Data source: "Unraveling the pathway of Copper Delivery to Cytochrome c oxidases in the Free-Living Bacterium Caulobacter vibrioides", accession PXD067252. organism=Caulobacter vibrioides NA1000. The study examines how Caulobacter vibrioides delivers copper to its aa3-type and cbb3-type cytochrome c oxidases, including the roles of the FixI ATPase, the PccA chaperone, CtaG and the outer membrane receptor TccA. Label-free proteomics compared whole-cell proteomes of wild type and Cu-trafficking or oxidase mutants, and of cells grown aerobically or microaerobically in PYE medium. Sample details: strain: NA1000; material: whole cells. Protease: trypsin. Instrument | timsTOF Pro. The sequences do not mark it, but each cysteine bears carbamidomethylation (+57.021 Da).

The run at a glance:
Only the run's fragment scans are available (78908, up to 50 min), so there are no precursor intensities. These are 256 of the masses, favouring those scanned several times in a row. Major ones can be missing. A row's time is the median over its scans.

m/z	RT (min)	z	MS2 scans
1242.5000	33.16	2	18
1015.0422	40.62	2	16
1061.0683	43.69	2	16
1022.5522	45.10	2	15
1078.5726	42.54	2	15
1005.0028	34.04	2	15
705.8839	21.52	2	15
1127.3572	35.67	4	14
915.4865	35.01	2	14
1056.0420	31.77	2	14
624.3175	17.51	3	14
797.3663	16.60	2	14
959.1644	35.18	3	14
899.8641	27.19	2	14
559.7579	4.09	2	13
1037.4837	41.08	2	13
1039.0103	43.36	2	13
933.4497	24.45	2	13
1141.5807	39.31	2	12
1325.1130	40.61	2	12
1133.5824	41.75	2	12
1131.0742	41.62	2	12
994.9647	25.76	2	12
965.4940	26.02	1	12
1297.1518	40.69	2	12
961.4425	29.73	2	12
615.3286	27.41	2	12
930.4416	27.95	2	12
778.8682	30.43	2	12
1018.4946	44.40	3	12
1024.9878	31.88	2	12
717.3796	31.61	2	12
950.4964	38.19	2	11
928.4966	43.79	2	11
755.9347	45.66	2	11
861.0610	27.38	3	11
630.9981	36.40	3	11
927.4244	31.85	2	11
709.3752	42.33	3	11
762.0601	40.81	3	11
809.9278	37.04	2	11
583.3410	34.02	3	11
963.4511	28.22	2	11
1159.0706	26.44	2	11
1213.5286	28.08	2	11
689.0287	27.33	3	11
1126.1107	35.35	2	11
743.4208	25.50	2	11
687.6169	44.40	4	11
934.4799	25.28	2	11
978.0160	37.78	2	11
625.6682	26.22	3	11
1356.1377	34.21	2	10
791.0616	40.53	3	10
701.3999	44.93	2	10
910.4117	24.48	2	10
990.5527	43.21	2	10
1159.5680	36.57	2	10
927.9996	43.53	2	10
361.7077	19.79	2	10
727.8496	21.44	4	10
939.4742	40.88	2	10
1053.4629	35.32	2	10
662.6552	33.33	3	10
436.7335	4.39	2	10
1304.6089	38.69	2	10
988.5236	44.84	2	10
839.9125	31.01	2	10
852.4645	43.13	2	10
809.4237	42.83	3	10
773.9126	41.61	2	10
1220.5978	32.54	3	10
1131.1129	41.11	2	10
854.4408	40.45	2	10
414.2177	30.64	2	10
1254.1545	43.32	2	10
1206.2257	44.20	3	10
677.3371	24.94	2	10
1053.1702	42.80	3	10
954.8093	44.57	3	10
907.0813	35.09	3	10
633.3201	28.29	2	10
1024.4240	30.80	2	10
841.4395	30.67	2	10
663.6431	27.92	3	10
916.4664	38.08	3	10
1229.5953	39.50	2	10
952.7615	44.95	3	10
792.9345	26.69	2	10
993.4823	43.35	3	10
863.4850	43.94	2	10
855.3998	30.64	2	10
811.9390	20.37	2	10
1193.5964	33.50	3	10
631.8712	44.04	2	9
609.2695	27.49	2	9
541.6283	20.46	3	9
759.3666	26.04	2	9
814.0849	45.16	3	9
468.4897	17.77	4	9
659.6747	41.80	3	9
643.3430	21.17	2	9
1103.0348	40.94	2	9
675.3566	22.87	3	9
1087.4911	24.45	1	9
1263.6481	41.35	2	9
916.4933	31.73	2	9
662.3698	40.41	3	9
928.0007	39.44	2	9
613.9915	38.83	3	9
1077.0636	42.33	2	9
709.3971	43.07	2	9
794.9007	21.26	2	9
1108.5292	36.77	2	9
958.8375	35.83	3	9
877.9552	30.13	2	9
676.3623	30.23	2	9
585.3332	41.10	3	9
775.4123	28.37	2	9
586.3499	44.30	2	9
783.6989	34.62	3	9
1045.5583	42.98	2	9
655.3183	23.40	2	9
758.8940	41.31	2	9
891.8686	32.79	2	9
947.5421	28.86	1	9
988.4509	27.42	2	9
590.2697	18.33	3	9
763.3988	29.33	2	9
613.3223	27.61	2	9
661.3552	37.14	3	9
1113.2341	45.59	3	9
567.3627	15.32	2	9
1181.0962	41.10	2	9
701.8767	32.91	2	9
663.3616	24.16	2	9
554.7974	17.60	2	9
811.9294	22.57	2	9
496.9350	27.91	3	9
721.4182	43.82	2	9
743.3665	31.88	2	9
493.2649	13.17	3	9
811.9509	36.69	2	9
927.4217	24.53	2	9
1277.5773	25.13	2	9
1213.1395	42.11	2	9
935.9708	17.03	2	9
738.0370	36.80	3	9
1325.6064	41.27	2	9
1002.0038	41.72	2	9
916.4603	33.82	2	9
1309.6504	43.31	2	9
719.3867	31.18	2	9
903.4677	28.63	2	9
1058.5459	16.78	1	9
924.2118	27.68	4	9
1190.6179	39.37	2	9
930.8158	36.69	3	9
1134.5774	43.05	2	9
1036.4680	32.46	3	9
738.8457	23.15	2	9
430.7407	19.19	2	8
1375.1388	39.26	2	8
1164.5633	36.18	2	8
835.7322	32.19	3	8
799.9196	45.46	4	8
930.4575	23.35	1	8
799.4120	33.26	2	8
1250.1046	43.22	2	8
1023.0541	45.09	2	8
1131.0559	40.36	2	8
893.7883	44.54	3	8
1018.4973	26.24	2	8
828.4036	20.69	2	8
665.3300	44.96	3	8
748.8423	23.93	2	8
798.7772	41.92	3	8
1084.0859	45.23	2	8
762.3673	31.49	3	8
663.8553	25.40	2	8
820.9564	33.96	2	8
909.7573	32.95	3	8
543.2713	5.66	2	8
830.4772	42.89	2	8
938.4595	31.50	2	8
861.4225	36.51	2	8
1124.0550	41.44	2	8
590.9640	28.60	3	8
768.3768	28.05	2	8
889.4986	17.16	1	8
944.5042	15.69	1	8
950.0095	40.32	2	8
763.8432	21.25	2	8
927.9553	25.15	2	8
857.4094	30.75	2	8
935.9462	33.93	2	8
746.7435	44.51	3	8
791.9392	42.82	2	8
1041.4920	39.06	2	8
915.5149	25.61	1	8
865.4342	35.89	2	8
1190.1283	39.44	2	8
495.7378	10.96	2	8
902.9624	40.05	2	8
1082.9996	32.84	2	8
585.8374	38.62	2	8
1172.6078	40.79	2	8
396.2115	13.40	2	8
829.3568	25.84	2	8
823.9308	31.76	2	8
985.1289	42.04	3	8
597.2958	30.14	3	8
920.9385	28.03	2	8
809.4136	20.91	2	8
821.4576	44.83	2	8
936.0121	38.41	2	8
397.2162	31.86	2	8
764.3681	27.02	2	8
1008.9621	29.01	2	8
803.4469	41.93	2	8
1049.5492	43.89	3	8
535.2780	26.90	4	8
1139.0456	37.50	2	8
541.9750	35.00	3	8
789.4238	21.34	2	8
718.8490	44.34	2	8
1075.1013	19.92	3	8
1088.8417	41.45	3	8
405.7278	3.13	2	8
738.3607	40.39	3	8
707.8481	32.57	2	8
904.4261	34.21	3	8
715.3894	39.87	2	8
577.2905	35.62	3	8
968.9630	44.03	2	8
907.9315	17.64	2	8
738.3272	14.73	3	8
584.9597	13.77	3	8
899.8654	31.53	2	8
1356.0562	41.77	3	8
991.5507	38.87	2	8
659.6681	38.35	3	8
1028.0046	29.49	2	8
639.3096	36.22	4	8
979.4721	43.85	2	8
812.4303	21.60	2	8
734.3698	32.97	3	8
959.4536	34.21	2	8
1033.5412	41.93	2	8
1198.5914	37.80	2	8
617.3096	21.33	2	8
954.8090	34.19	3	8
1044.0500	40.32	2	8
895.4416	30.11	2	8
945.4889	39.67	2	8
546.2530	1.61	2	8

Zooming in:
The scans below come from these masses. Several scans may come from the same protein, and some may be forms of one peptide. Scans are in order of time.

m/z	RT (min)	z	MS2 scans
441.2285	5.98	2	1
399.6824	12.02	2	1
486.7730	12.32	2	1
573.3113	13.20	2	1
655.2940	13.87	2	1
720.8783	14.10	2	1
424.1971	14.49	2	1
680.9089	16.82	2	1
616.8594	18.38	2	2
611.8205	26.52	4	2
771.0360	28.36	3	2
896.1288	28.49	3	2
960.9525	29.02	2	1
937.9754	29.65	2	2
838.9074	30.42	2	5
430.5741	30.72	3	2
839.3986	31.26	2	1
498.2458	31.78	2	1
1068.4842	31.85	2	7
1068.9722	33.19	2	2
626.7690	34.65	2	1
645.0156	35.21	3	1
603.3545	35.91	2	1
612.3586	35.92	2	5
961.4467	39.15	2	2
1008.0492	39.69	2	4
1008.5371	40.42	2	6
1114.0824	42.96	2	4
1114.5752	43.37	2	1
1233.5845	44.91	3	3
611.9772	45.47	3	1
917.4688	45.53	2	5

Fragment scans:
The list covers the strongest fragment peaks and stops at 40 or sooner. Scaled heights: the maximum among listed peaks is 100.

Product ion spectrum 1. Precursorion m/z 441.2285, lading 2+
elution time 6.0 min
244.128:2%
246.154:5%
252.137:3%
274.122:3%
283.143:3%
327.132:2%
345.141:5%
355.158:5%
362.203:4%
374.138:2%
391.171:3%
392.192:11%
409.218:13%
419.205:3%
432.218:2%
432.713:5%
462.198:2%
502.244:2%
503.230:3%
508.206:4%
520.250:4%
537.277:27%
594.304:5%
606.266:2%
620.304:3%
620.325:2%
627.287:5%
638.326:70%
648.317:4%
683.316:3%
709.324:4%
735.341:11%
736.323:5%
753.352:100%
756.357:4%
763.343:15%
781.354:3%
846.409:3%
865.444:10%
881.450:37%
Fragment annotation:
246.15  y2 +AR
409.22  y3 +Y
537.28  y4 +Q
638.33  y5 +T
753.35  y6 +D
244.13  b2 +KD
392.19  y3-NH3
520.25  y4-NH3
735.34  y6-H2O
736.32  y6-NH3
432.22  precursor-H2O 2+
432.71  precursor-NH3 2+
881.45  precursor
327.13  int DTQ-H2O
345.14  int DTQ
508.21  int DTQY
Proposed peptide: KDTQYAR
Match probability: 99%
Source protein: Uncharacterized protein (CCNA_00398, A0A0H3C6R0)

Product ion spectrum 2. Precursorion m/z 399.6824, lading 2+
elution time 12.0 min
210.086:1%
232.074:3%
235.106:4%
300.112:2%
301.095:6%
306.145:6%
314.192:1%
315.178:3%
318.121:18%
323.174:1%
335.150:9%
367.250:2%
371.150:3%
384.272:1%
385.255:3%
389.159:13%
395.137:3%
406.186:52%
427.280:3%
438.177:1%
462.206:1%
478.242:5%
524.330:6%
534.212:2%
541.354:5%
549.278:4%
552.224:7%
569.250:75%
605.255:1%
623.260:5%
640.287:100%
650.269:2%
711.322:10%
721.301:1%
Fragment annotation:
335.15  y2 +CR
406.19  y3 +A
569.25  y4 +Y
640.29  y5 +A
711.32  y6 +A
318.12  y2-NH3
389.16  y3-NH3
552.22  y4-NH3
623.26  y5-NH3
232.07  int AC
235.11  int AY
306.15  int AAY
395.14  int YAC
Proposed peptide: SAAYACR
Match probability: 99%
Source protein: Methionine adenosyltransferase (metK, A0A0H3C5U2)

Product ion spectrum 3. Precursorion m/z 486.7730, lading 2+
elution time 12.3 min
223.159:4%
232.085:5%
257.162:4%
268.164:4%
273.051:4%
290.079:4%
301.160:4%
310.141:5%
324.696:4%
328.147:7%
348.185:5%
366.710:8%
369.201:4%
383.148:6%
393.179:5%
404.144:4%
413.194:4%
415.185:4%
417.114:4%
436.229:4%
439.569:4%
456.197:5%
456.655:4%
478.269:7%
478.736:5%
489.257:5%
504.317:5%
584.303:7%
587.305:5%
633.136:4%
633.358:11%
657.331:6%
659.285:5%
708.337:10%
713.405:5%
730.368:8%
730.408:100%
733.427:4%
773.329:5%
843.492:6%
Fragment annotation:
504.32  y4
633.36  y5 +E
730.41  y6 +P
843.49  y7 +L
257.16  int QK
584.30  int PETQK
Proposed peptide: ELPETQKK
Match probability: 99%
Source protein: Flagellar biosynthesis protein FlhA (flhA, Q03845)

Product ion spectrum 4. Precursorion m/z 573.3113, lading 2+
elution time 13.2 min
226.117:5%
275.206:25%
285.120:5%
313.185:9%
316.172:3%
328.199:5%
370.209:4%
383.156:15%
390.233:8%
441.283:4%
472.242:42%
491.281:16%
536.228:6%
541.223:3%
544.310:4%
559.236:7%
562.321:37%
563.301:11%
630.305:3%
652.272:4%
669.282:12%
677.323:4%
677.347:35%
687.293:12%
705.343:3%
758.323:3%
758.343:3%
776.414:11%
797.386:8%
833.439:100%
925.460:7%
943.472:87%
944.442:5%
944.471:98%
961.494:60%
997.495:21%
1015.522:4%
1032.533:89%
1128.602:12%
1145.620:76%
Fragment annotation:
275.21  y2 +KK
390.23  y3 +D
491.28  y4 +T
562.32  y5 +A
677.35  y6 +D
776.41  y7 +V
833.44  y8 +G
961.49  y9 +Q
1032.53  y10 +A
313.19  b3 +IAQ
370.21  b4 +G
544.31  y5-H2O
943.47  y9-H2O
944.47  y9-NH3
472.24  y9-H2O 2+
1015.52  y10-NH3
1145.62  precursor
Proposed peptide: IAQGVDATDKK
Match probability: 99%
Source protein: Methionine adenosyltransferase (metK, A0A0H3C5U2)

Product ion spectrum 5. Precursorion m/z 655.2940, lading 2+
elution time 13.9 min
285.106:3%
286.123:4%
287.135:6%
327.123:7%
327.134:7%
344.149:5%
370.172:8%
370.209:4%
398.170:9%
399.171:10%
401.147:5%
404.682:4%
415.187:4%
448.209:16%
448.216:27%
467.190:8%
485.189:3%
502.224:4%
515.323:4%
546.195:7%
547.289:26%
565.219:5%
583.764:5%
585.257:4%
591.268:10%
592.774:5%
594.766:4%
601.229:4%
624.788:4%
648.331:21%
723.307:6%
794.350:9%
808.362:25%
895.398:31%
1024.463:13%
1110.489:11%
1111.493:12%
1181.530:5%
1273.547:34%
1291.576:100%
Fragment annotation:
448.22  y4
547.29  y5 +V
648.33  y6 +T
808.36  y7 +C
404.68  y7 2+
895.40  y8 +S
448.21  y8 2+
1110.49  y11 +SGA
1181.53  y12 +A
591.27  y12 2+
287.14  b3 +QAS
415.19  b5 +GA
502.22  b6 +S
327.13  b4-NH3
398.17  b5-NH3
1111.49  y11 iso1
Proposed peptide: QASGASCTVSDAR
Match probability: 99%
Source protein: Uncharacterized protein (CCNA_00398, A0A0H3C6R0)

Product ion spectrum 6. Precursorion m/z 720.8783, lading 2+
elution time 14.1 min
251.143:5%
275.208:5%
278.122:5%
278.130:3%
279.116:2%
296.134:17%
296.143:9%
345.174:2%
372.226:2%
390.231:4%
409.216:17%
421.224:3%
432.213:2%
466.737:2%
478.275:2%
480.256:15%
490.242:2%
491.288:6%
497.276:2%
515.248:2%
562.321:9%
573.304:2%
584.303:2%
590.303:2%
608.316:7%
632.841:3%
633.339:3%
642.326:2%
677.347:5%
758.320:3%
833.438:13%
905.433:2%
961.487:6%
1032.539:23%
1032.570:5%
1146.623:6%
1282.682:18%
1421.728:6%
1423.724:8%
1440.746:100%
Compared with scan 4, the neutral mass is about 295.13 Da heavier. Recurring here: scan 4's y2, y3, y4, y5, y6, y8, y9 and y10. Shifted by that mass: scan 4's b3 to 608.32 (b6 here).
Fragment annotation:
275.21  y2 +KK
390.23  y3 +D
491.29  y4 +T
562.32  y5 +A
677.35  y6 +D
833.44  y8 +GV
961.49  y9 +Q
1032.54  y10 +A
573.30  y11 2+ +I
1282.68  y12 +H
296.13  b3 +SAH
409.22  b4 +I
480.26  b5 +A
608.32  b6 +Q
372.23  y3-H2O
632.84  y12-H2O 2+
633.34  y12-NH3 2+
278.12  b3-H2O
590.30  b6-H2O
466.74  b10-H2O 2+
1440.75  precursor
345.17  int TDK
Proposed peptide: SAHIAQGVDATDKK
Match probability: 99%
Source protein: Methionine adenosyltransferase (metK, A0A0H3C5U2)

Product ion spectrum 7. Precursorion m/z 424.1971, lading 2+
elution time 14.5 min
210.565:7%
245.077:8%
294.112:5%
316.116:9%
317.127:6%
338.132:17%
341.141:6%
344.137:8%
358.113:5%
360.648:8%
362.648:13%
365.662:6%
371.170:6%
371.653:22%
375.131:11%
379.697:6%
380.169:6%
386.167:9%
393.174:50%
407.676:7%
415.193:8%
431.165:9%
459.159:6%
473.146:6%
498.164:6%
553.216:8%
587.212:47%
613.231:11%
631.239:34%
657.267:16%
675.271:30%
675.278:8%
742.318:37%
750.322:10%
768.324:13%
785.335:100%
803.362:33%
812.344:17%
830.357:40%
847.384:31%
Fragment annotation: no ion series assigned
Proposed peptide: no peptide assigned

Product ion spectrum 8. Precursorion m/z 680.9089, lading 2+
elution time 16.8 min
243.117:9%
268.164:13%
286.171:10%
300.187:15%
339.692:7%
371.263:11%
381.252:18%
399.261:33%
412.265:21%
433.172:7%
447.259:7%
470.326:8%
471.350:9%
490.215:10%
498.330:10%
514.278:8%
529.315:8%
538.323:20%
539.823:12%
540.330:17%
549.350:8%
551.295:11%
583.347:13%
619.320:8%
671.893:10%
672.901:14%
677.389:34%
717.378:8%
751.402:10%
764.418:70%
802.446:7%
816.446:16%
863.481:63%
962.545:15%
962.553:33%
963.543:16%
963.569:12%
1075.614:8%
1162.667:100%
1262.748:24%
Fragment annotation:
412.27  y3 +HKK
540.33  y4 +Q
677.39  y5 +H
764.42  y6 +S
863.48  y7 +V
962.55  y8 +V
538.32  y9 2+ +I
1162.67  y10 +S
286.17  b3 +VVS
399.26  b4 +I
498.33  b5 +V
529.32  y9-H2O 2+
268.16  b3-H2O
381.25  b4-H2O
371.26  a4
671.89  precursor-H2O 2+
490.22  int SHQH
Proposed peptide: VVSIVVSHQHKK
Match probability: 99%
Source protein: Methionine adenosyltransferase (metK, A0A0H3C5U2)

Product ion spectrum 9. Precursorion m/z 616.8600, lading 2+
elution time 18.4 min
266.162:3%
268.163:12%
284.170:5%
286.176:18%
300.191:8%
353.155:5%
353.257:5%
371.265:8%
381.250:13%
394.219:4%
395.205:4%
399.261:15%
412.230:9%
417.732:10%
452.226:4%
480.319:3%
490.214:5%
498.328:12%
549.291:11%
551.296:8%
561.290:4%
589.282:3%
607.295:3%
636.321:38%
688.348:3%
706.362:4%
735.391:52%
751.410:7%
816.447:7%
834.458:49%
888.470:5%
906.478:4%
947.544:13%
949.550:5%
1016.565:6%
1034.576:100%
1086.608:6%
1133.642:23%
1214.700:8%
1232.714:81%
Compared with scan 8, this peptide measures about 128.10 Da lighter. The peaks in common include that scan's b3, b4 and b5. Shifted by that mass: that scan's y3 to 284.17 (y2 here), y4 to 412.23 (y3 here), y5 to 549.29 (y4 here), y6 to 636.32 (y5 here), y7 to 735.39 (y6 here).
Fragment annotation:
284.17  y2 +HK
412.23  y3 +Q
549.29  y4 +H
636.32  y5 +S
735.39  y6 +V
834.46  y7 +V
417.73  y7 2+
947.54  y8 +I
1034.58  y9 +S
1133.64  y10 +V
286.18  b3 +VVS
399.26  b4 +I
498.33  b5 +V
949.55  b9
1086.61  b10 +H
266.16  y2-H2O
394.22  y3-H2O
395.21  y3-NH3
816.45  y7-H2O
1016.57  y9-H2O
268.16  b3-H2O
381.25  b4-H2O
480.32  b5-H2O
371.27  a4
1232.71  precursor
300.19  int VSI
353.16  int SHQ
452.23  int VSHQ
490.21  int SHQH
Proposed peptide: VVSIVVSHQHK
Match probability: 99%
Source protein: Methionine adenosyltransferase (metK, A0A0H3C5U2)

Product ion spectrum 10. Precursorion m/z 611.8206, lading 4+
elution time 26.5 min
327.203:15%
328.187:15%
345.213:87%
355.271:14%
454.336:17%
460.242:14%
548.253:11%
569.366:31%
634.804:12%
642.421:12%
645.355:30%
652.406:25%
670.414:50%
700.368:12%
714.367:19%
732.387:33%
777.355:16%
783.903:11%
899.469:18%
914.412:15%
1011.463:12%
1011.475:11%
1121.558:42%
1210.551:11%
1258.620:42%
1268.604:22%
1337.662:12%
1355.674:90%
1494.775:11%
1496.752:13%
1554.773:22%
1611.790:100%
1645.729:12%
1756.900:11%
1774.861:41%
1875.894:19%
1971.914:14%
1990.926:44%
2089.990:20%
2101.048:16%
Fragment annotation:
345.21  y3 +PTK
460.24  y4 +D
645.36  y6 +GK
732.39  y7 +S
1121.56  y12
1258.62  y13 +H
1355.67  y14 +P
1554.77  y17 +GAA
1611.79  y18 +G
1774.86  y19 +Y
1875.89  y20 +T
1990.93  y21 +D
2089.99  y22 +V
355.27  b3 +KII
454.34  b4 +V
569.37  b5 +D
670.41  b6 +T
1494.78  b16
327.20  y3-H2O
328.19  y3-NH3
1337.66  y14-H2O
652.41  b6-H2O
642.42  a6
Proposed peptide: KIIVDTYGGAAPHGGGAFSGKDPTK
Match probability: 99%
Source protein: Methionine adenosyltransferase (metK, A0A0H3C5U2)

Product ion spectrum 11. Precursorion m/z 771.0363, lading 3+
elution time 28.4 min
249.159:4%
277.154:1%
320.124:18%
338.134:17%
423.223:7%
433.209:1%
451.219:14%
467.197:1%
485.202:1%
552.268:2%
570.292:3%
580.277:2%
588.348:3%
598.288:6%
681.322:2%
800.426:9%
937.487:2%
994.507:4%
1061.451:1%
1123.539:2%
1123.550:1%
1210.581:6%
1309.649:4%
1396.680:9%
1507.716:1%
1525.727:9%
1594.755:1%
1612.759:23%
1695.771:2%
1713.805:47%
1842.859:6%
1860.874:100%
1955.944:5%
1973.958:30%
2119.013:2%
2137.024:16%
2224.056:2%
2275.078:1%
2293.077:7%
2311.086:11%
Fragment annotation:
588.35  y5
800.43  y7 +PD
937.49  y8 +H
994.51  y9 +G
1123.55  y10 +E
1210.58  y11 +S
1309.65  y12 +V
1396.68  y13 +S
1525.73  y14 +E
1612.76  y15 +S
1713.81  y16 +T
1860.87  y17 +F
1973.96  y18 +I
2137.02  y19 +Y
2224.06  y20 +S
338.13  b3 +SSY
451.22  b4 +I
598.29  b5 +F
1507.72  y14-H2O
1594.76  y15-H2O
1842.86  y17-H2O
1955.94  y18-H2O
2119.01  y19-H2O
320.12  b3-H2O
433.21  b4-H2O
580.28  b5-H2O
681.32  b6-H2O
423.22  a4
570.29  a5
2311.09  precursor
249.16  int YI-CO
277.15  int YI
Proposed peptide: SSYIFTSESVSEGHPDKVADR
Match probability: 99%
Source protein: Methionine adenosyltransferase (metK, A0A0H3C5U2)

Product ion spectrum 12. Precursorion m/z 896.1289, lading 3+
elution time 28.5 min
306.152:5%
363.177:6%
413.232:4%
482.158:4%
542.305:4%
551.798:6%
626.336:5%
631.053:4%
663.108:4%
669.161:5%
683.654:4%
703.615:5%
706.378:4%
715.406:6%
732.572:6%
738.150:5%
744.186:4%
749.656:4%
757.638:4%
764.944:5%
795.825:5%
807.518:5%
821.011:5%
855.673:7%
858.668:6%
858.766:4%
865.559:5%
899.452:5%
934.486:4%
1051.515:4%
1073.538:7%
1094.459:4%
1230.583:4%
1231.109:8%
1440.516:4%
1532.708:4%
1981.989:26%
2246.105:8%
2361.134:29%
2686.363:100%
Fragment annotation:
715.41  y6
551.80  y10 2+
934.49  y19 2+
1981.99  y21 +GG
2246.11  y23 +TY
2361.13  y24 +D
2686.36  precursor
363.18  int APHG
Proposed peptide: IIVDTYGGAAPHGGGAFSGKDPTKVDR
Match probability: 90%
Source protein: Methionine adenosyltransferase (metK, A0A0H3C5U2)

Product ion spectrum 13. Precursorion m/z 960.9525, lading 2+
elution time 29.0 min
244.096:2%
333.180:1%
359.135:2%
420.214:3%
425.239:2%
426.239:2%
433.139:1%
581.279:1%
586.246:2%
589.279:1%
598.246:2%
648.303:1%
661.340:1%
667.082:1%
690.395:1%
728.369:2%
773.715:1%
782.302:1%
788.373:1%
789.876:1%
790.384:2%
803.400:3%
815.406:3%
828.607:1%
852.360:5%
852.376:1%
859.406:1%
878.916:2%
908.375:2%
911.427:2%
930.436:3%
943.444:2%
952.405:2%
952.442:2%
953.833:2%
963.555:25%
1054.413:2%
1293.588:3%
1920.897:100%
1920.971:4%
Fragment annotation:
333.18  y3 +EGK
420.21  y4 +S
815.41  b8
952.44  precursor-NH3 2+
1920.90  precursor
Proposed peptide: GKEASGVWGQLSDGESEGK
Match probability: 60%
Source protein: DUF3052 domain-containing protein (CCNA_02657, A0A0H3CB58), if the peptide is right

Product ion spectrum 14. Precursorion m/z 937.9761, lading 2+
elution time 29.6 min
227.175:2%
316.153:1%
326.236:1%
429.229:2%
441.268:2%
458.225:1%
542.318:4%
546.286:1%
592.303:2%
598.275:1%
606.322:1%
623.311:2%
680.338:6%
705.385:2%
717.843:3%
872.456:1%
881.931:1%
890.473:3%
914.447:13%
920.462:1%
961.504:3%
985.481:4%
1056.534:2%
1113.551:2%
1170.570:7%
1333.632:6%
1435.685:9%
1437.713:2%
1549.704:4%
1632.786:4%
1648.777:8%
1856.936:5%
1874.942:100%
Fragment annotation:
623.31  y7
680.34  y8 +G
914.45  y10 +PH
985.48  y11 +A
1056.53  y12 +A
1113.55  y13 +G
1170.57  y14 +G
1333.63  y15 +Y
717.84  y16 2+ +T
1549.70  y17 +D
1648.78  y18 +V
227.18  b2 +II
441.27  b4 +VD
542.32  b5 +T
705.39  b6 +Y
890.47  b9 +GGA
961.50  b10 +A
1437.71  b16
872.46  b9-H2O
1874.94  precursor
316.15  int VDT
Proposed peptide: IIVDTYGGAAPHGGGAFSGK
Match probability: 99%
Source protein: Methionine adenosyltransferase (metK, A0A0H3C5U2)

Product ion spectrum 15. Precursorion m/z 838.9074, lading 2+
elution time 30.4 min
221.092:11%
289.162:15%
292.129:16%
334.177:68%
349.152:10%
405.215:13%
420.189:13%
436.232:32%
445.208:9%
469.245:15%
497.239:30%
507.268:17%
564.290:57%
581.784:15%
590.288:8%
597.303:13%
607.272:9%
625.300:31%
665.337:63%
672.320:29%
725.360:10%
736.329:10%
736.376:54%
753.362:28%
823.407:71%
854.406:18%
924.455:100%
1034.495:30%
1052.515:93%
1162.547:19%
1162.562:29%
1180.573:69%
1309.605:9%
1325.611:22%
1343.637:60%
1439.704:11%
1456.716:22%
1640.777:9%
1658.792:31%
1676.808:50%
Fragment annotation:
289.16  y2 +NR
436.23  y3 +F
507.27  y4 +A
564.29  y5 +G
665.34  y6 +T
736.38  y7 +A
823.41  y8 +S
924.46  y9 +T
1052.52  y10 +Q
1180.57  y11 +Q
1343.64  y12 +Y
672.32  y12 2+
1456.72  y13 +I
221.09  b2 +GY
334.18  b3 +I
497.24  b4 +Y
625.30  b5 +Q
753.36  b6 +Q
854.41  b7 +T
1034.50  y10-H2O
1162.56  y11-H2O
581.78  y11-H2O 2+
1439.70  y13-NH3
736.33  b6-NH3
469.25  a4
597.30  a5
725.36  a6
1676.81  precursor
292.13  int YQ
405.22  int IYQ
420.19  int YQQ
445.21  int QQTS
Proposed peptide: GYIYQQTSATGAFNR
Match probability: 99%
Source protein: Uncharacterized protein (CCNA_00398, A0A0H3C6R0)

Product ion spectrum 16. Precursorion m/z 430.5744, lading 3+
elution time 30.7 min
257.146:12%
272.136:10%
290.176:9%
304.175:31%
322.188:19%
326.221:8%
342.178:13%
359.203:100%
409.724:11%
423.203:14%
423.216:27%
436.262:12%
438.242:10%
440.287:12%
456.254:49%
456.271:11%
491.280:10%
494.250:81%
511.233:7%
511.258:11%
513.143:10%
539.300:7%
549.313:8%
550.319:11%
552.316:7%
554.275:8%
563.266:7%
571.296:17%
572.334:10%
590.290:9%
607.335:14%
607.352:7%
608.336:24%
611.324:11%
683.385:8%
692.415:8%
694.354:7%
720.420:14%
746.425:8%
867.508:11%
Fragment annotation:
359.20  y3 +PSR
456.25  y4 +P
683.39  y6 +LN
867.51  y8 +AI
552.32  y10 2+ +VH
423.22  b3 +WVH
494.25  b4 +A
607.34  b5 +I
304.18  b5 2+
720.42  b6 +L
342.18  y3-NH3
438.24  y4-H2O
322.19  int HAI
Proposed peptide: WVHAILNPPSR
Match probability: 99%
Source protein: DUF3052 domain-containing protein (CCNA_02657, A0A0H3CB58)

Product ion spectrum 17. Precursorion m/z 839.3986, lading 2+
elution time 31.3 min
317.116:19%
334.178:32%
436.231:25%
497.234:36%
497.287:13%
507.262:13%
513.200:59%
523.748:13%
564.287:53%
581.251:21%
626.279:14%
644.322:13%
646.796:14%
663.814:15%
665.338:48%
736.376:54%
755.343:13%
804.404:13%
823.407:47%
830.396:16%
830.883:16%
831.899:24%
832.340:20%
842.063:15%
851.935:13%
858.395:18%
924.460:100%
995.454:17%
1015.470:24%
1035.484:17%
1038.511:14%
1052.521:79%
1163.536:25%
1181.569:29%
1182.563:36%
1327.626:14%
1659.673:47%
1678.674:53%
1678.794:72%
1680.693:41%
Against scan 15, this peptide measures about 0.98 Da heavier. The peaks in common include scan 15's y3, y4, y5, y6, y7, y8, y9 and y10. Moved by the same mass: scan 15's b5 to 626.28, y11 to 1181.57.
Fragment annotation:
436.23  y3 +FNR
507.26  y4 +A
564.29  y5 +G
665.34  y6 +T
736.38  y7 +A
823.41  y8 +S
924.46  y9 +T
1052.52  y10 +Q
1181.57  y11 +Q(+0.98)
334.18  b3 +GYI
497.23  b4 +Y
626.28  b5 +Q(+0.98)
1035.48  y10-NH3
1163.54  y11-H2O
663.81  y12-H2O 2+
995.45  b9-H2O
830.40  precursor-H2O 2+
830.88  precursor-NH3 2+
1182.56  y11 iso1
Proposed peptide: GYIYQ(+0.98)QTSATGAFNR
Match probability: 99%
Source protein: Uncharacterized protein (CCNA_00398, A0A0H3C6R0)

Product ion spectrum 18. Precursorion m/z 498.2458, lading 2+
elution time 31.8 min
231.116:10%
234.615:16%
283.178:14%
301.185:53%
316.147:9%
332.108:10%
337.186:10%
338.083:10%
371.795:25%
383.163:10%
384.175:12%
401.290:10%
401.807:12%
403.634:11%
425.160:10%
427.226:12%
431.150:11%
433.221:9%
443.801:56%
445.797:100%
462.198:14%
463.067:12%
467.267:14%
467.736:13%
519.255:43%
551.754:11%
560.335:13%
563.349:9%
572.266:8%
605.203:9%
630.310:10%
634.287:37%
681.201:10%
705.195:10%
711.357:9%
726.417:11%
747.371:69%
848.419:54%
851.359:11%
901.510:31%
Fragment annotation:
301.19  y3 +PGK
519.26  y5 +SM
634.29  y6 +D
747.37  y7 +L
848.42  y8 +T
283.18  y3-H2O
231.12  b2-H2O
Proposed peptide: FTLDSMPGK
Match probability: 80%
Other candidates: FTLDAM(+15.99)PGK (20%)
Source protein: Flagellar biosynthesis protein FlhA (flhA, Q03845), if the peptide is right

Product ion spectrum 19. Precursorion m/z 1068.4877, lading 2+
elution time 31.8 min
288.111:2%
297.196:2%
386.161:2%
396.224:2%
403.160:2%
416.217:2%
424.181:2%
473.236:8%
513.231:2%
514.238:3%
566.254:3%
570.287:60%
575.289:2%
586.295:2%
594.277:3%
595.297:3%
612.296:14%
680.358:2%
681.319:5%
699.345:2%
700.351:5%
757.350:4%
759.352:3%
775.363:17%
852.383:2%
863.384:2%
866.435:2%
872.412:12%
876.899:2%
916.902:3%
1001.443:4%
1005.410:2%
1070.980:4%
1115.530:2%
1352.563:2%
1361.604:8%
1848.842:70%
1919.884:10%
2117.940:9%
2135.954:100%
Fragment annotation:
416.22  y4
473.24  y5 +G
570.29  y6 +P
872.41  y9 +SSQ
1361.60  y13
1848.84  y17
1919.88  y18 +A
513.23  b5
612.30  b6 +V
775.36  b7 +Y
681.32  y7-NH3
757.35  b7-H2O
2135.95  precursor
396.22  int APQV
424.18  int PGPDG
Proposed peptide: DTAPQVYSCLESSQPGPDGK
Match probability: 99%
Source protein: Uncharacterized protein (CCNA_00398, A0A0H3C6R0)

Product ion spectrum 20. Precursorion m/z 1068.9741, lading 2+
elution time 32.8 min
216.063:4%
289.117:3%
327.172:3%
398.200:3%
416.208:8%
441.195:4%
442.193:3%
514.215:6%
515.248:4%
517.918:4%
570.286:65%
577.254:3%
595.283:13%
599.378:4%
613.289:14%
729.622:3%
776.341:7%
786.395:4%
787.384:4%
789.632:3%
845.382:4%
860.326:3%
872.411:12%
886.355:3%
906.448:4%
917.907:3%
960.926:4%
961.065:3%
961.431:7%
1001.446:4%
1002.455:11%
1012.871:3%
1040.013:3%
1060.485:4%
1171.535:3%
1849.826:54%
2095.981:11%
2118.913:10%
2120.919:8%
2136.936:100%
Against scan 19, this peptide measures about 0.97 Da heavier. Shared peaks include scan 19's y4, y6 and y9. Shifted by that mass: scan 19's b5 to 514.22, b7 to 776.34, y17 to 1849.83.
Fragment annotation:
416.21  y4
570.29  y6 +PG
872.41  y9 +SSQ
1001.45  y10 +E
1849.83  y17
960.93  y18 2+ +A
514.22  b5
613.29  b6 +V
776.34  b7 +Y
398.20  y4-H2O
1002.46  y19-H2O 2+
595.28  b6-H2O
845.38  b8-H2O
2136.94  precursor
961.43  y18 2+ iso1
Proposed peptide: DTAPQ(+0.98)VYSCLESSQPGPDGK
Match probability: 90%
Source protein: Uncharacterized protein (CCNA_00398, A0A0H3C6R0)

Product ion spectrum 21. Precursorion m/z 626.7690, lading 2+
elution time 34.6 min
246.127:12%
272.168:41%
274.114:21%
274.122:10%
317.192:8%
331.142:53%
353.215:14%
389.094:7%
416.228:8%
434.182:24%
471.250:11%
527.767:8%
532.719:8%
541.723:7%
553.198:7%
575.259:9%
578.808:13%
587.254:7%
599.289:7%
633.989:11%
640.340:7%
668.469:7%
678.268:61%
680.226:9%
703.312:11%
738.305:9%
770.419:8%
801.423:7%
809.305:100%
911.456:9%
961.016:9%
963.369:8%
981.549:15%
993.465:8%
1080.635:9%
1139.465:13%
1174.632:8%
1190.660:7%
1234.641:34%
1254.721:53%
Fragment annotation:
272.17  y2 +PR
678.27  y5 +CMD
809.31  y6 +M
541.72  y8 2+ +CL
1139.47  y9 +G
331.14  b3 +LGC
575.26  b5 +LM
532.72  y8-H2O 2+
963.37  b8-H2O
246.13  int CL-CO
274.12  int CL
Proposed peptide: LGCLMCMDPR
Match probability: 99%
Source protein: Flagellar biosynthesis protein FlhA (flhA, Q03845)

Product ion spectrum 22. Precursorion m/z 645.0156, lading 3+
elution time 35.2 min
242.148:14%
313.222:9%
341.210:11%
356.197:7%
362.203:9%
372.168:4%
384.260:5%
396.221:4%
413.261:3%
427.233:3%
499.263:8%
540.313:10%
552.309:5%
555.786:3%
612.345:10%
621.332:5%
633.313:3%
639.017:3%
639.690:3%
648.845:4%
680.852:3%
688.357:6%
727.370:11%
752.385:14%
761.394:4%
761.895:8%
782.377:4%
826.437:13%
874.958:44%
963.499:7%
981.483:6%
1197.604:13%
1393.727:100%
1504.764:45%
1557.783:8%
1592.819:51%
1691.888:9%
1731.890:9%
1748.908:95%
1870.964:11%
Fragment annotation:
362.20  y4
499.26  y5 +H
612.35  y6 +L
727.37  y7 +D
826.44  y8 +V
963.50  y9 +H
555.79  y10 2+ +F
1197.60  y11 +S
648.85  y12 2+ +V
1393.73  y13 +P
761.39  y14 2+ +Q
1592.82  y15 +A
1691.89  y16 +V
1748.91  y17 +G
874.96  y17 2+
621.33  y18 3+ +I
242.15  b3 +AIG
540.31  b6 +VAQ
688.36  y13-H2O 2+
1504.76  y14-NH3
752.39  y14-H2O 2+
1731.89  y17-NH3
639.02  precursor-H2O 3+
372.17  int SFH
396.22  int VAQP
Proposed peptide: AIGVAQPVSFHVDLHGTGK
Match probability: 99%
Source protein: Methionine adenosyltransferase (metK, A0A0H3C5U2)

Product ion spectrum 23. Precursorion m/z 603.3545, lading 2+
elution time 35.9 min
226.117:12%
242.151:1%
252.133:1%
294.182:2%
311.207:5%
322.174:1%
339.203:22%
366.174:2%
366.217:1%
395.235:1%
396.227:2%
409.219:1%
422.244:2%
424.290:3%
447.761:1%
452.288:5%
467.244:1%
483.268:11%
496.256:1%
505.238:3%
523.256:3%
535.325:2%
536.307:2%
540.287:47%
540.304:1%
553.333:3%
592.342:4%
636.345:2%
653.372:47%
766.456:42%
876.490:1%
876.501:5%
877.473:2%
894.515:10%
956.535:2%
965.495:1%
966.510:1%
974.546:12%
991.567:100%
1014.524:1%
Fragment annotation:
483.27  y5
540.29  y6 +G
653.37  y7 +I
766.46  y8 +L
894.52  y9 +Q
447.76  y9 2+
991.57  y10 +P
553.33  b5
409.22  y4-NH3
523.26  y6-NH3
636.35  y7-NH3
876.50  y9-H2O
974.55  y10-NH3
294.18  b3-H2O
422.24  b4-H2O
535.33  b5-H2O
536.31  b5-NH3
226.12  int PQ
242.15  int QL
252.13  int AT(-18.01)P
339.20  int LPQ
452.29  int LPQL
Proposed peptide: TLPQLIGGAT(-18.01)PR
Match probability: 85%
Source protein: Methionine adenosyltransferase (metK, A0A0H3C5U2)

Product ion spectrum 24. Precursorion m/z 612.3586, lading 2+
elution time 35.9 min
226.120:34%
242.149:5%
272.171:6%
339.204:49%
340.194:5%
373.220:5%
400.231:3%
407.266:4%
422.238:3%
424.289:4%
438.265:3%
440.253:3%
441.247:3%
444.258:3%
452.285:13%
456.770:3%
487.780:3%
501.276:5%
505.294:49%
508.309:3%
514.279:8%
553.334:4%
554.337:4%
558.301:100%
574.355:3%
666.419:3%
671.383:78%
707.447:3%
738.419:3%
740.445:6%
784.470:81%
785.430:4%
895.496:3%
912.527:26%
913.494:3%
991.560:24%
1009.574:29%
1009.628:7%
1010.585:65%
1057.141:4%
Against scan 23, this peptide measures about 18.01 Da heavier. Shared peaks include that scan's b5. Shifted by that mass: that scan's y5 to 501.28, y6 to 558.30, y7 to 671.38, y8 to 784.47, y9 to 912.53.
Fragment annotation:
272.17  y2 +PR
373.22  y3 +T
444.26  y4 +A
501.28  y5 +G
558.30  y6 +G
671.38  y7 +I
784.47  y8 +L
912.53  y9 +Q
456.77  y9 2+
1009.57  y10 +P
505.29  y10 2+
440.25  b4
553.33  b5 +L
666.42  b6 +I
895.50  y9-NH3
991.56  y10-H2O
422.24  b4-H2O
226.12  int PQ
242.15  int QL
339.20  int LPQ
452.29  int LPQL
Proposed peptide: TLPQLIGGATPR
Match probability: 99%
Source protein: Methionine adenosyltransferase (metK, A0A0H3C5U2)

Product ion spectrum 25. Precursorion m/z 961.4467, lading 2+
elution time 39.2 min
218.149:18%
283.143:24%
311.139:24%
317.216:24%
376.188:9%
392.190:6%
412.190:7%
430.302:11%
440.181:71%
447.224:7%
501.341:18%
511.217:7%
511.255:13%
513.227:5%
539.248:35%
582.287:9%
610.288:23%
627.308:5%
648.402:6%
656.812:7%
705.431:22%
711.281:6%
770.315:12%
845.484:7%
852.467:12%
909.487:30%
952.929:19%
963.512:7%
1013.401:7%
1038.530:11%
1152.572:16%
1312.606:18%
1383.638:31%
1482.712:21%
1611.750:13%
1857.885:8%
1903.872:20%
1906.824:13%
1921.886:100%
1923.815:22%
Fragment annotation:
218.15  y2 +AK
317.22  y3 +V
430.30  y4 +L
501.34  y5 +A
648.40  y6 +F
705.43  y7 +G
852.47  y8 +M(+15.99)
909.49  y9 +G
1038.53  y10 +E
1152.57  y11 +N
1312.61  y12 +C
656.81  y12 2+
1383.64  y13 +A
1482.71  y14 +V
1611.75  y15 +E
311.14  b2 +YF
440.18  b3 +E
539.25  b4 +V
610.29  b5 +A
770.32  b6 +C
1013.40  b8 +NE
845.48  y9-CH4SO
511.26  y10-NH3 2+
283.14  a2
412.19  a3
952.93  precursor-NH3 2+
1921.89  precursor
376.19  int FEV
447.22  int FEVA
Proposed peptide: YFEVACNEGM(+15.99)GFALVAK
Match probability: 99%
Source protein: Uncharacterized protein (CCNA_00398, A0A0H3C6R0)

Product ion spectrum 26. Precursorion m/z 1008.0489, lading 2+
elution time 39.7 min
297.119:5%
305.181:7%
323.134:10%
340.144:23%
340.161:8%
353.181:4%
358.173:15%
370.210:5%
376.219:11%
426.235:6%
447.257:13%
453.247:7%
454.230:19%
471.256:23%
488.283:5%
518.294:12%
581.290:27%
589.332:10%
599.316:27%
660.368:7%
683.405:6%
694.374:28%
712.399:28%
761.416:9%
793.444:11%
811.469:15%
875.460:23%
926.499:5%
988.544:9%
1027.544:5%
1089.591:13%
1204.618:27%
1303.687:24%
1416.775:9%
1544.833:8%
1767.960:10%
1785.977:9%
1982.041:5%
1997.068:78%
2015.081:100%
Fragment annotation:
305.18  y3 +GTK
376.22  y4 +A
447.26  y5 +A
518.29  y6 +A
589.33  y7 +A
660.37  y8 +A
761.42  y9 +T
875.46  y10 +N
988.54  y11 +L
1089.59  y12 +T
1204.62  y13 +D
1303.69  y14 +V
1416.78  y15 +I
1544.83  y16 +Q
1785.98  y18 +QL
358.17  b3 +QTQ
471.26  b4 +L
599.32  b5 +Q
712.40  b6 +I
811.47  b7 +V
926.50  b8 +D
1027.54  b9 +T
1767.96  y18-H2O
340.16  b3-H2O
453.25  b4-H2O
454.23  b4-NH3
2015.08  precursor
370.21  int QLQ
Proposed peptide: QTQLQIVDTLNTAAAAAGTK
Match probability: 98%
Source protein: Uncharacterized protein (CCNA_00398, A0A0H3C6R0)

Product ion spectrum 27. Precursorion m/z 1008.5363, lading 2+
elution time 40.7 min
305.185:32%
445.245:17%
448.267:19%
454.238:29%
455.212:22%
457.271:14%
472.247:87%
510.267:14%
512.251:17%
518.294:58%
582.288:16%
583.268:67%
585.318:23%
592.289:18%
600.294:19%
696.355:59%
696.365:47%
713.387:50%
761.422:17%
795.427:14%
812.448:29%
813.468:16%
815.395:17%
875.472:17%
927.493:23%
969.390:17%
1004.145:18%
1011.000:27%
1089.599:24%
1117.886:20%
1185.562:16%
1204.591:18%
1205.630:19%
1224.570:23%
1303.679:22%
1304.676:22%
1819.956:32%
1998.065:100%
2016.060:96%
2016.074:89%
Relative to scan 26, this peptide measures about 0.97 Da heavier. The peaks in common include that scan's y3, y6, y9, y10, y12 and y14. Shifted by that mass: that scan's b5 to 600.29, b6 to 713.39, b7 to 812.45, b8 to 927.49.
Fragment annotation:
305.19  y3 +GTK
518.29  y6 +AAA
761.42  y9 +TAA
875.47  y10 +N
1089.60  y12 +TL
1303.68  y14 +VD
472.25  b4
600.29  b5 +Q
713.39  b6 +I
812.45  b7 +V
927.49  b8 +D
454.24  b4-H2O
455.21  b4-NH3
582.29  b5-H2O
583.27  b5-NH3
696.36  b6-NH3
795.43  b7-NH3
2016.07  precursor
1304.68  y14 iso1
Proposed peptide: QTQ(+0.98)LQIVDTLNTAAAAAGTK
Match probability: 85%
Source protein: Uncharacterized protein (CCNA_00398, A0A0H3C6R0)

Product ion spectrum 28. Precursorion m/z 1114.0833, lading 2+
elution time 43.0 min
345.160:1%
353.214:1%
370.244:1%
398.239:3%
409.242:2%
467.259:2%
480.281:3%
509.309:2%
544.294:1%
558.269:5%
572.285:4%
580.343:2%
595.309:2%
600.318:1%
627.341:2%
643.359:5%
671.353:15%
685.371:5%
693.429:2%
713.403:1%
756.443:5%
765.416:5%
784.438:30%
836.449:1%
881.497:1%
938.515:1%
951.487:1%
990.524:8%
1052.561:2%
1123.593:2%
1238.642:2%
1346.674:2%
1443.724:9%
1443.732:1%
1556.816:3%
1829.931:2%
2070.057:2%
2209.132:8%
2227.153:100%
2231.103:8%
Fragment annotation:
409.24  y3 +YVK
480.28  y4 +A
595.31  y5 +D
765.42  y7 +GL
836.45  y8 +A
990.52  y10 +PG
1346.67  y14
1443.72  y15 +P
1556.82  y16 +L
1829.93  y18 +CI
398.24  b5
558.27  b6 +C
671.35  b7 +I
784.44  b8 +L
881.50  b9 +P
938.52  b10 +G
1052.56  b11 +N
1123.59  b12 +A
370.24  a5
643.36  a7
756.44  a8
2227.15  precursor
345.16  int LAC
Proposed peptide: VGGLACILPGNANPGAGLDAYVK
Match probability: 99%
Source protein: Uncharacterized protein (CCNA_00398, A0A0H3C6R0)

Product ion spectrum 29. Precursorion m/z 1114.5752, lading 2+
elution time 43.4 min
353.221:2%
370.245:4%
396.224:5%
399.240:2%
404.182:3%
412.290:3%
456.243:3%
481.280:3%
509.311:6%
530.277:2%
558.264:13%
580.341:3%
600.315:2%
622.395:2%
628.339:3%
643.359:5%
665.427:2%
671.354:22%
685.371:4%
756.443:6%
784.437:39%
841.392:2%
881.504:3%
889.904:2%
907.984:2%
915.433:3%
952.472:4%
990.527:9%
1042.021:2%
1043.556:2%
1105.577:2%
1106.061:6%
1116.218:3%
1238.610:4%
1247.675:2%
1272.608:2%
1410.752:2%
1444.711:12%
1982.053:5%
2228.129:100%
Fragment annotation:
990.53  y10
1444.71  y15
558.26  b6
671.35  b7 +I
784.44  b8 +L
881.50  b9 +P
1238.61  b13
1272.61  y13-H2O
530.28  a6
643.36  a7
756.44  a8
1105.58  precursor-H2O 2+
1106.06  precursor-NH3 2+
2228.13  precursor
396.22  int PGAGL
Proposed peptide: VGGLACILPGNAN(+0.98)PGAGLDAYVK
Match probability: 50%
Other candidates: VGGLACILPGN(+0.98)ANPGAGLDAYVK (10%)
Source protein: Uncharacterized protein (CCNA_00398, A0A0H3C6R0), if the peptide is right

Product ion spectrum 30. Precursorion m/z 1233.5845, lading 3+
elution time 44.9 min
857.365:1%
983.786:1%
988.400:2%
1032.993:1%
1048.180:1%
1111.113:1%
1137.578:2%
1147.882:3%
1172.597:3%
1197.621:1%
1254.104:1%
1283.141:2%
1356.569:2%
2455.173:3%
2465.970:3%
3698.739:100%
Fragment annotation:
1172.60  y21 2+
1254.10  y22 2+ +Y
857.37  b9
988.40  b10 +M
3698.74  precursor
Proposed peptide: EEGAGDQGIMFGYASTETPELMPATLQYSHNILK
Match probability: 60%
Source protein: Methionine adenosyltransferase (metK, A0A0H3C5U2), if the peptide is right

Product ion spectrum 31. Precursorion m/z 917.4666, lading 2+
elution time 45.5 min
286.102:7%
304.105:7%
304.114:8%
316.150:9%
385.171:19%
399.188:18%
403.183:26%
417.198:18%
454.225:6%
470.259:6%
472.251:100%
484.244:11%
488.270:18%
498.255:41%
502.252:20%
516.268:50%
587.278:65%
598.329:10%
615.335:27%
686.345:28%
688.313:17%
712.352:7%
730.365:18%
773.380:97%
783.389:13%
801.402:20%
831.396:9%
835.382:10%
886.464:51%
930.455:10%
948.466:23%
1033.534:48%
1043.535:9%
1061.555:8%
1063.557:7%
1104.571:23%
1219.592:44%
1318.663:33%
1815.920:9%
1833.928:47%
Fragment annotation:
472.25  y4
587.28  y5 +D
686.35  y6 +V
773.38  y7 +S
886.46  y8 +L
1033.53  y9 +F
1104.57  y10 +A
1219.59  y11 +D
1318.66  y12 +V
316.15  b3 +ISD
417.20  b4 +T
516.27  b5 +V
615.34  b6 +V
730.37  b7 +D
801.40  b8 +A
948.47  b9 +F
1061.56  b10 +L
399.19  b4-H2O
498.26  b5-H2O
712.35  b7-H2O
783.39  b8-H2O
930.46  b9-H2O
1043.54  b10-H2O
488.27  a5
1833.93  precursor
286.10  int SDT-H2O
304.11  int SDT
403.18  int SDTV
Proposed peptide: ISDTVVDAFLSVDPEAR
Match probability: 99%
Source protein: Methionine adenosyltransferase (metK, A0A0H3C5U2)

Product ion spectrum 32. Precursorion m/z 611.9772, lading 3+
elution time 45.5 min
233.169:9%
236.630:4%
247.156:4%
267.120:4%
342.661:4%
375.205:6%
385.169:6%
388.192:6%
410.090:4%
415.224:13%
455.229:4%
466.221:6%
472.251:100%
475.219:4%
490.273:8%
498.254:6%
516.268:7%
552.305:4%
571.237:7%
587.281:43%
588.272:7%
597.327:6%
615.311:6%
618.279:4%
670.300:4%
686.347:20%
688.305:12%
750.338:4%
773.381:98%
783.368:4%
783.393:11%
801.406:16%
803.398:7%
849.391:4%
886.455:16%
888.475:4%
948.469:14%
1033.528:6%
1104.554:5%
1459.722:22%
The same neutral mass as scan 31, at another charge and at about the same time. The peaks in common include scan 31's b9, y4, y5, y6, y7, y8, y9 and y10.
Fragment annotation:
375.21  y3 +EAR
472.25  y4 +P
236.63  y4 2+
587.28  y5 +D
686.35  y6 +V
773.38  y7 +S
886.46  y8 +L
1033.53  y9 +F
1104.55  y10 +A
516.27  b5
801.41  b8 +VDA
948.47  b9 +F
1459.72  b14
455.23  y4-NH3
498.25  b5-H2O
597.33  b6-H2O
783.39  b8-H2O
Proposed peptide: ISDTVVDAFLSVDPEAR
Match probability: 98%
Source protein: Methionine adenosyltransferase (metK, A0A0H3C5U2)

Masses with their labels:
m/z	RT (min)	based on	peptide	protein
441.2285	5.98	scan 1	KDTQYAR	Uncharacterized protein (A0A0H3C6R0)
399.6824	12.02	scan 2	SAAYACR	metK
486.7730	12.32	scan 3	ELPETQKK	flhA
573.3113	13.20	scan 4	IAQGVDATDKK	metK
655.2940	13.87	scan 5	QASGASCTVSDAR	Uncharacterized protein (A0A0H3C6R0)
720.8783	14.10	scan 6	SAHIAQGVDATDKK	metK
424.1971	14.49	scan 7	unlabelled	-
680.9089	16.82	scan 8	VVSIVVSHQHKK	metK
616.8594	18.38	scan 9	VVSIVVSHQHK	metK
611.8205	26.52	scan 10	KIIVDTYGGAAPHGGGAFSGKDPTK	metK
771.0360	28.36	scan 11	SSYIFTSESVSEGHPDKVADR	metK
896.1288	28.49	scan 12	IIVDTYGGAAPHGGGAFSGKDPTKVDR	metK
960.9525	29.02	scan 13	GKEASGVWGQLSDGESEGK (uncertain)	DUF3052 domain-containing protein (A0A0H3CB58), if the peptide is right
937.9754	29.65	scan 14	IIVDTYGGAAPHGGGAFSGK	metK
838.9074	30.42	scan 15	GYIYQQTSATGAFNR	Uncharacterized protein (A0A0H3C6R0)
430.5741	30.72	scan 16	WVHAILNPPSR	DUF3052 domain-containing protein (A0A0H3CB58)
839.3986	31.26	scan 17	GYIYQ(+0.98)QTSATGAFNR	Uncharacterized protein (A0A0H3C6R0)
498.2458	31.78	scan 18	FTLDSMPGK (uncertain)	flhA, if the peptide is right
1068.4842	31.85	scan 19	DTAPQVYSCLESSQPGPDGK	Uncharacterized protein (A0A0H3C6R0)
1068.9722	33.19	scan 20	DTAPQ(+0.98)VYSCLESSQPGPDGK	Uncharacterized protein (A0A0H3C6R0)
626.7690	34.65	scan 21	LGCLMCMDPR	flhA
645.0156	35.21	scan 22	AIGVAQPVSFHVDLHGTGK	metK
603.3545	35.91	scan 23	TLPQLIGGAT(-18.01)PR	metK
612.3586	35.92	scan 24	TLPQLIGGATPR	metK
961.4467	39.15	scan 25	YFEVACNEGM(+15.99)GFALVAK	Uncharacterized protein (A0A0H3C6R0)
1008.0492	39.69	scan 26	QTQLQIVDTLNTAAAAAGTK	Uncharacterized protein (A0A0H3C6R0)
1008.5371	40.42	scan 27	QTQ(+0.98)LQIVDTLNTAAAAAGTK	Uncharacterized protein (A0A0H3C6R0)
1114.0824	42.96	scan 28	VGGLACILPGNANPGAGLDAYVK	Uncharacterized protein (A0A0H3C6R0)
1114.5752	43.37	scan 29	VGGLACILPGNAN(+0.98)PGAGLDAYVK (only a guess)	Uncharacterized protein (A0A0H3C6R0), if the peptide is right
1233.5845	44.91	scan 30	EEGAGDQGIMFGYASTETPELMPATLQYSHNILK (uncertain)	metK, if the peptide is right
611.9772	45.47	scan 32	ISDTVVDAFLSVDPEAR	metK
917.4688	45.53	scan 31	ISDTVVDAFLSVDPEAR	metK

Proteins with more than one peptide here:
- Scans 1, 5, 15, 17, 19, 20, 25, 26, 27 and 28: 7 peptides of Uncharacterized protein (CCNA_00398, A0A0H3C6R0). These scans cover residues 55-67, 79-95, 97-139, 208-227, 254-268 and 367-373 of its 452 residues. Scan 29 may belong here too.
- Scans 2, 4, 6, 8, 9, 10, 11, 12, 14, 22, 23, 24, 31 and 32: 12 peptides of Methionine adenosyltransferase (metK, A0A0H3C5U2). These scans cover residues 4-41, 115-128, 197-208, 266-300, 322-340 and 349-360 of its 407 residues. Scan 30 may belong here too.
- Scans 3 and 21: 2 peptides of Flagellar biosynthesis protein FlhA (flhA, Q03845). These scans cover residues 440-449 and 521-528 of its 700 residues. Scan 18 may belong here too.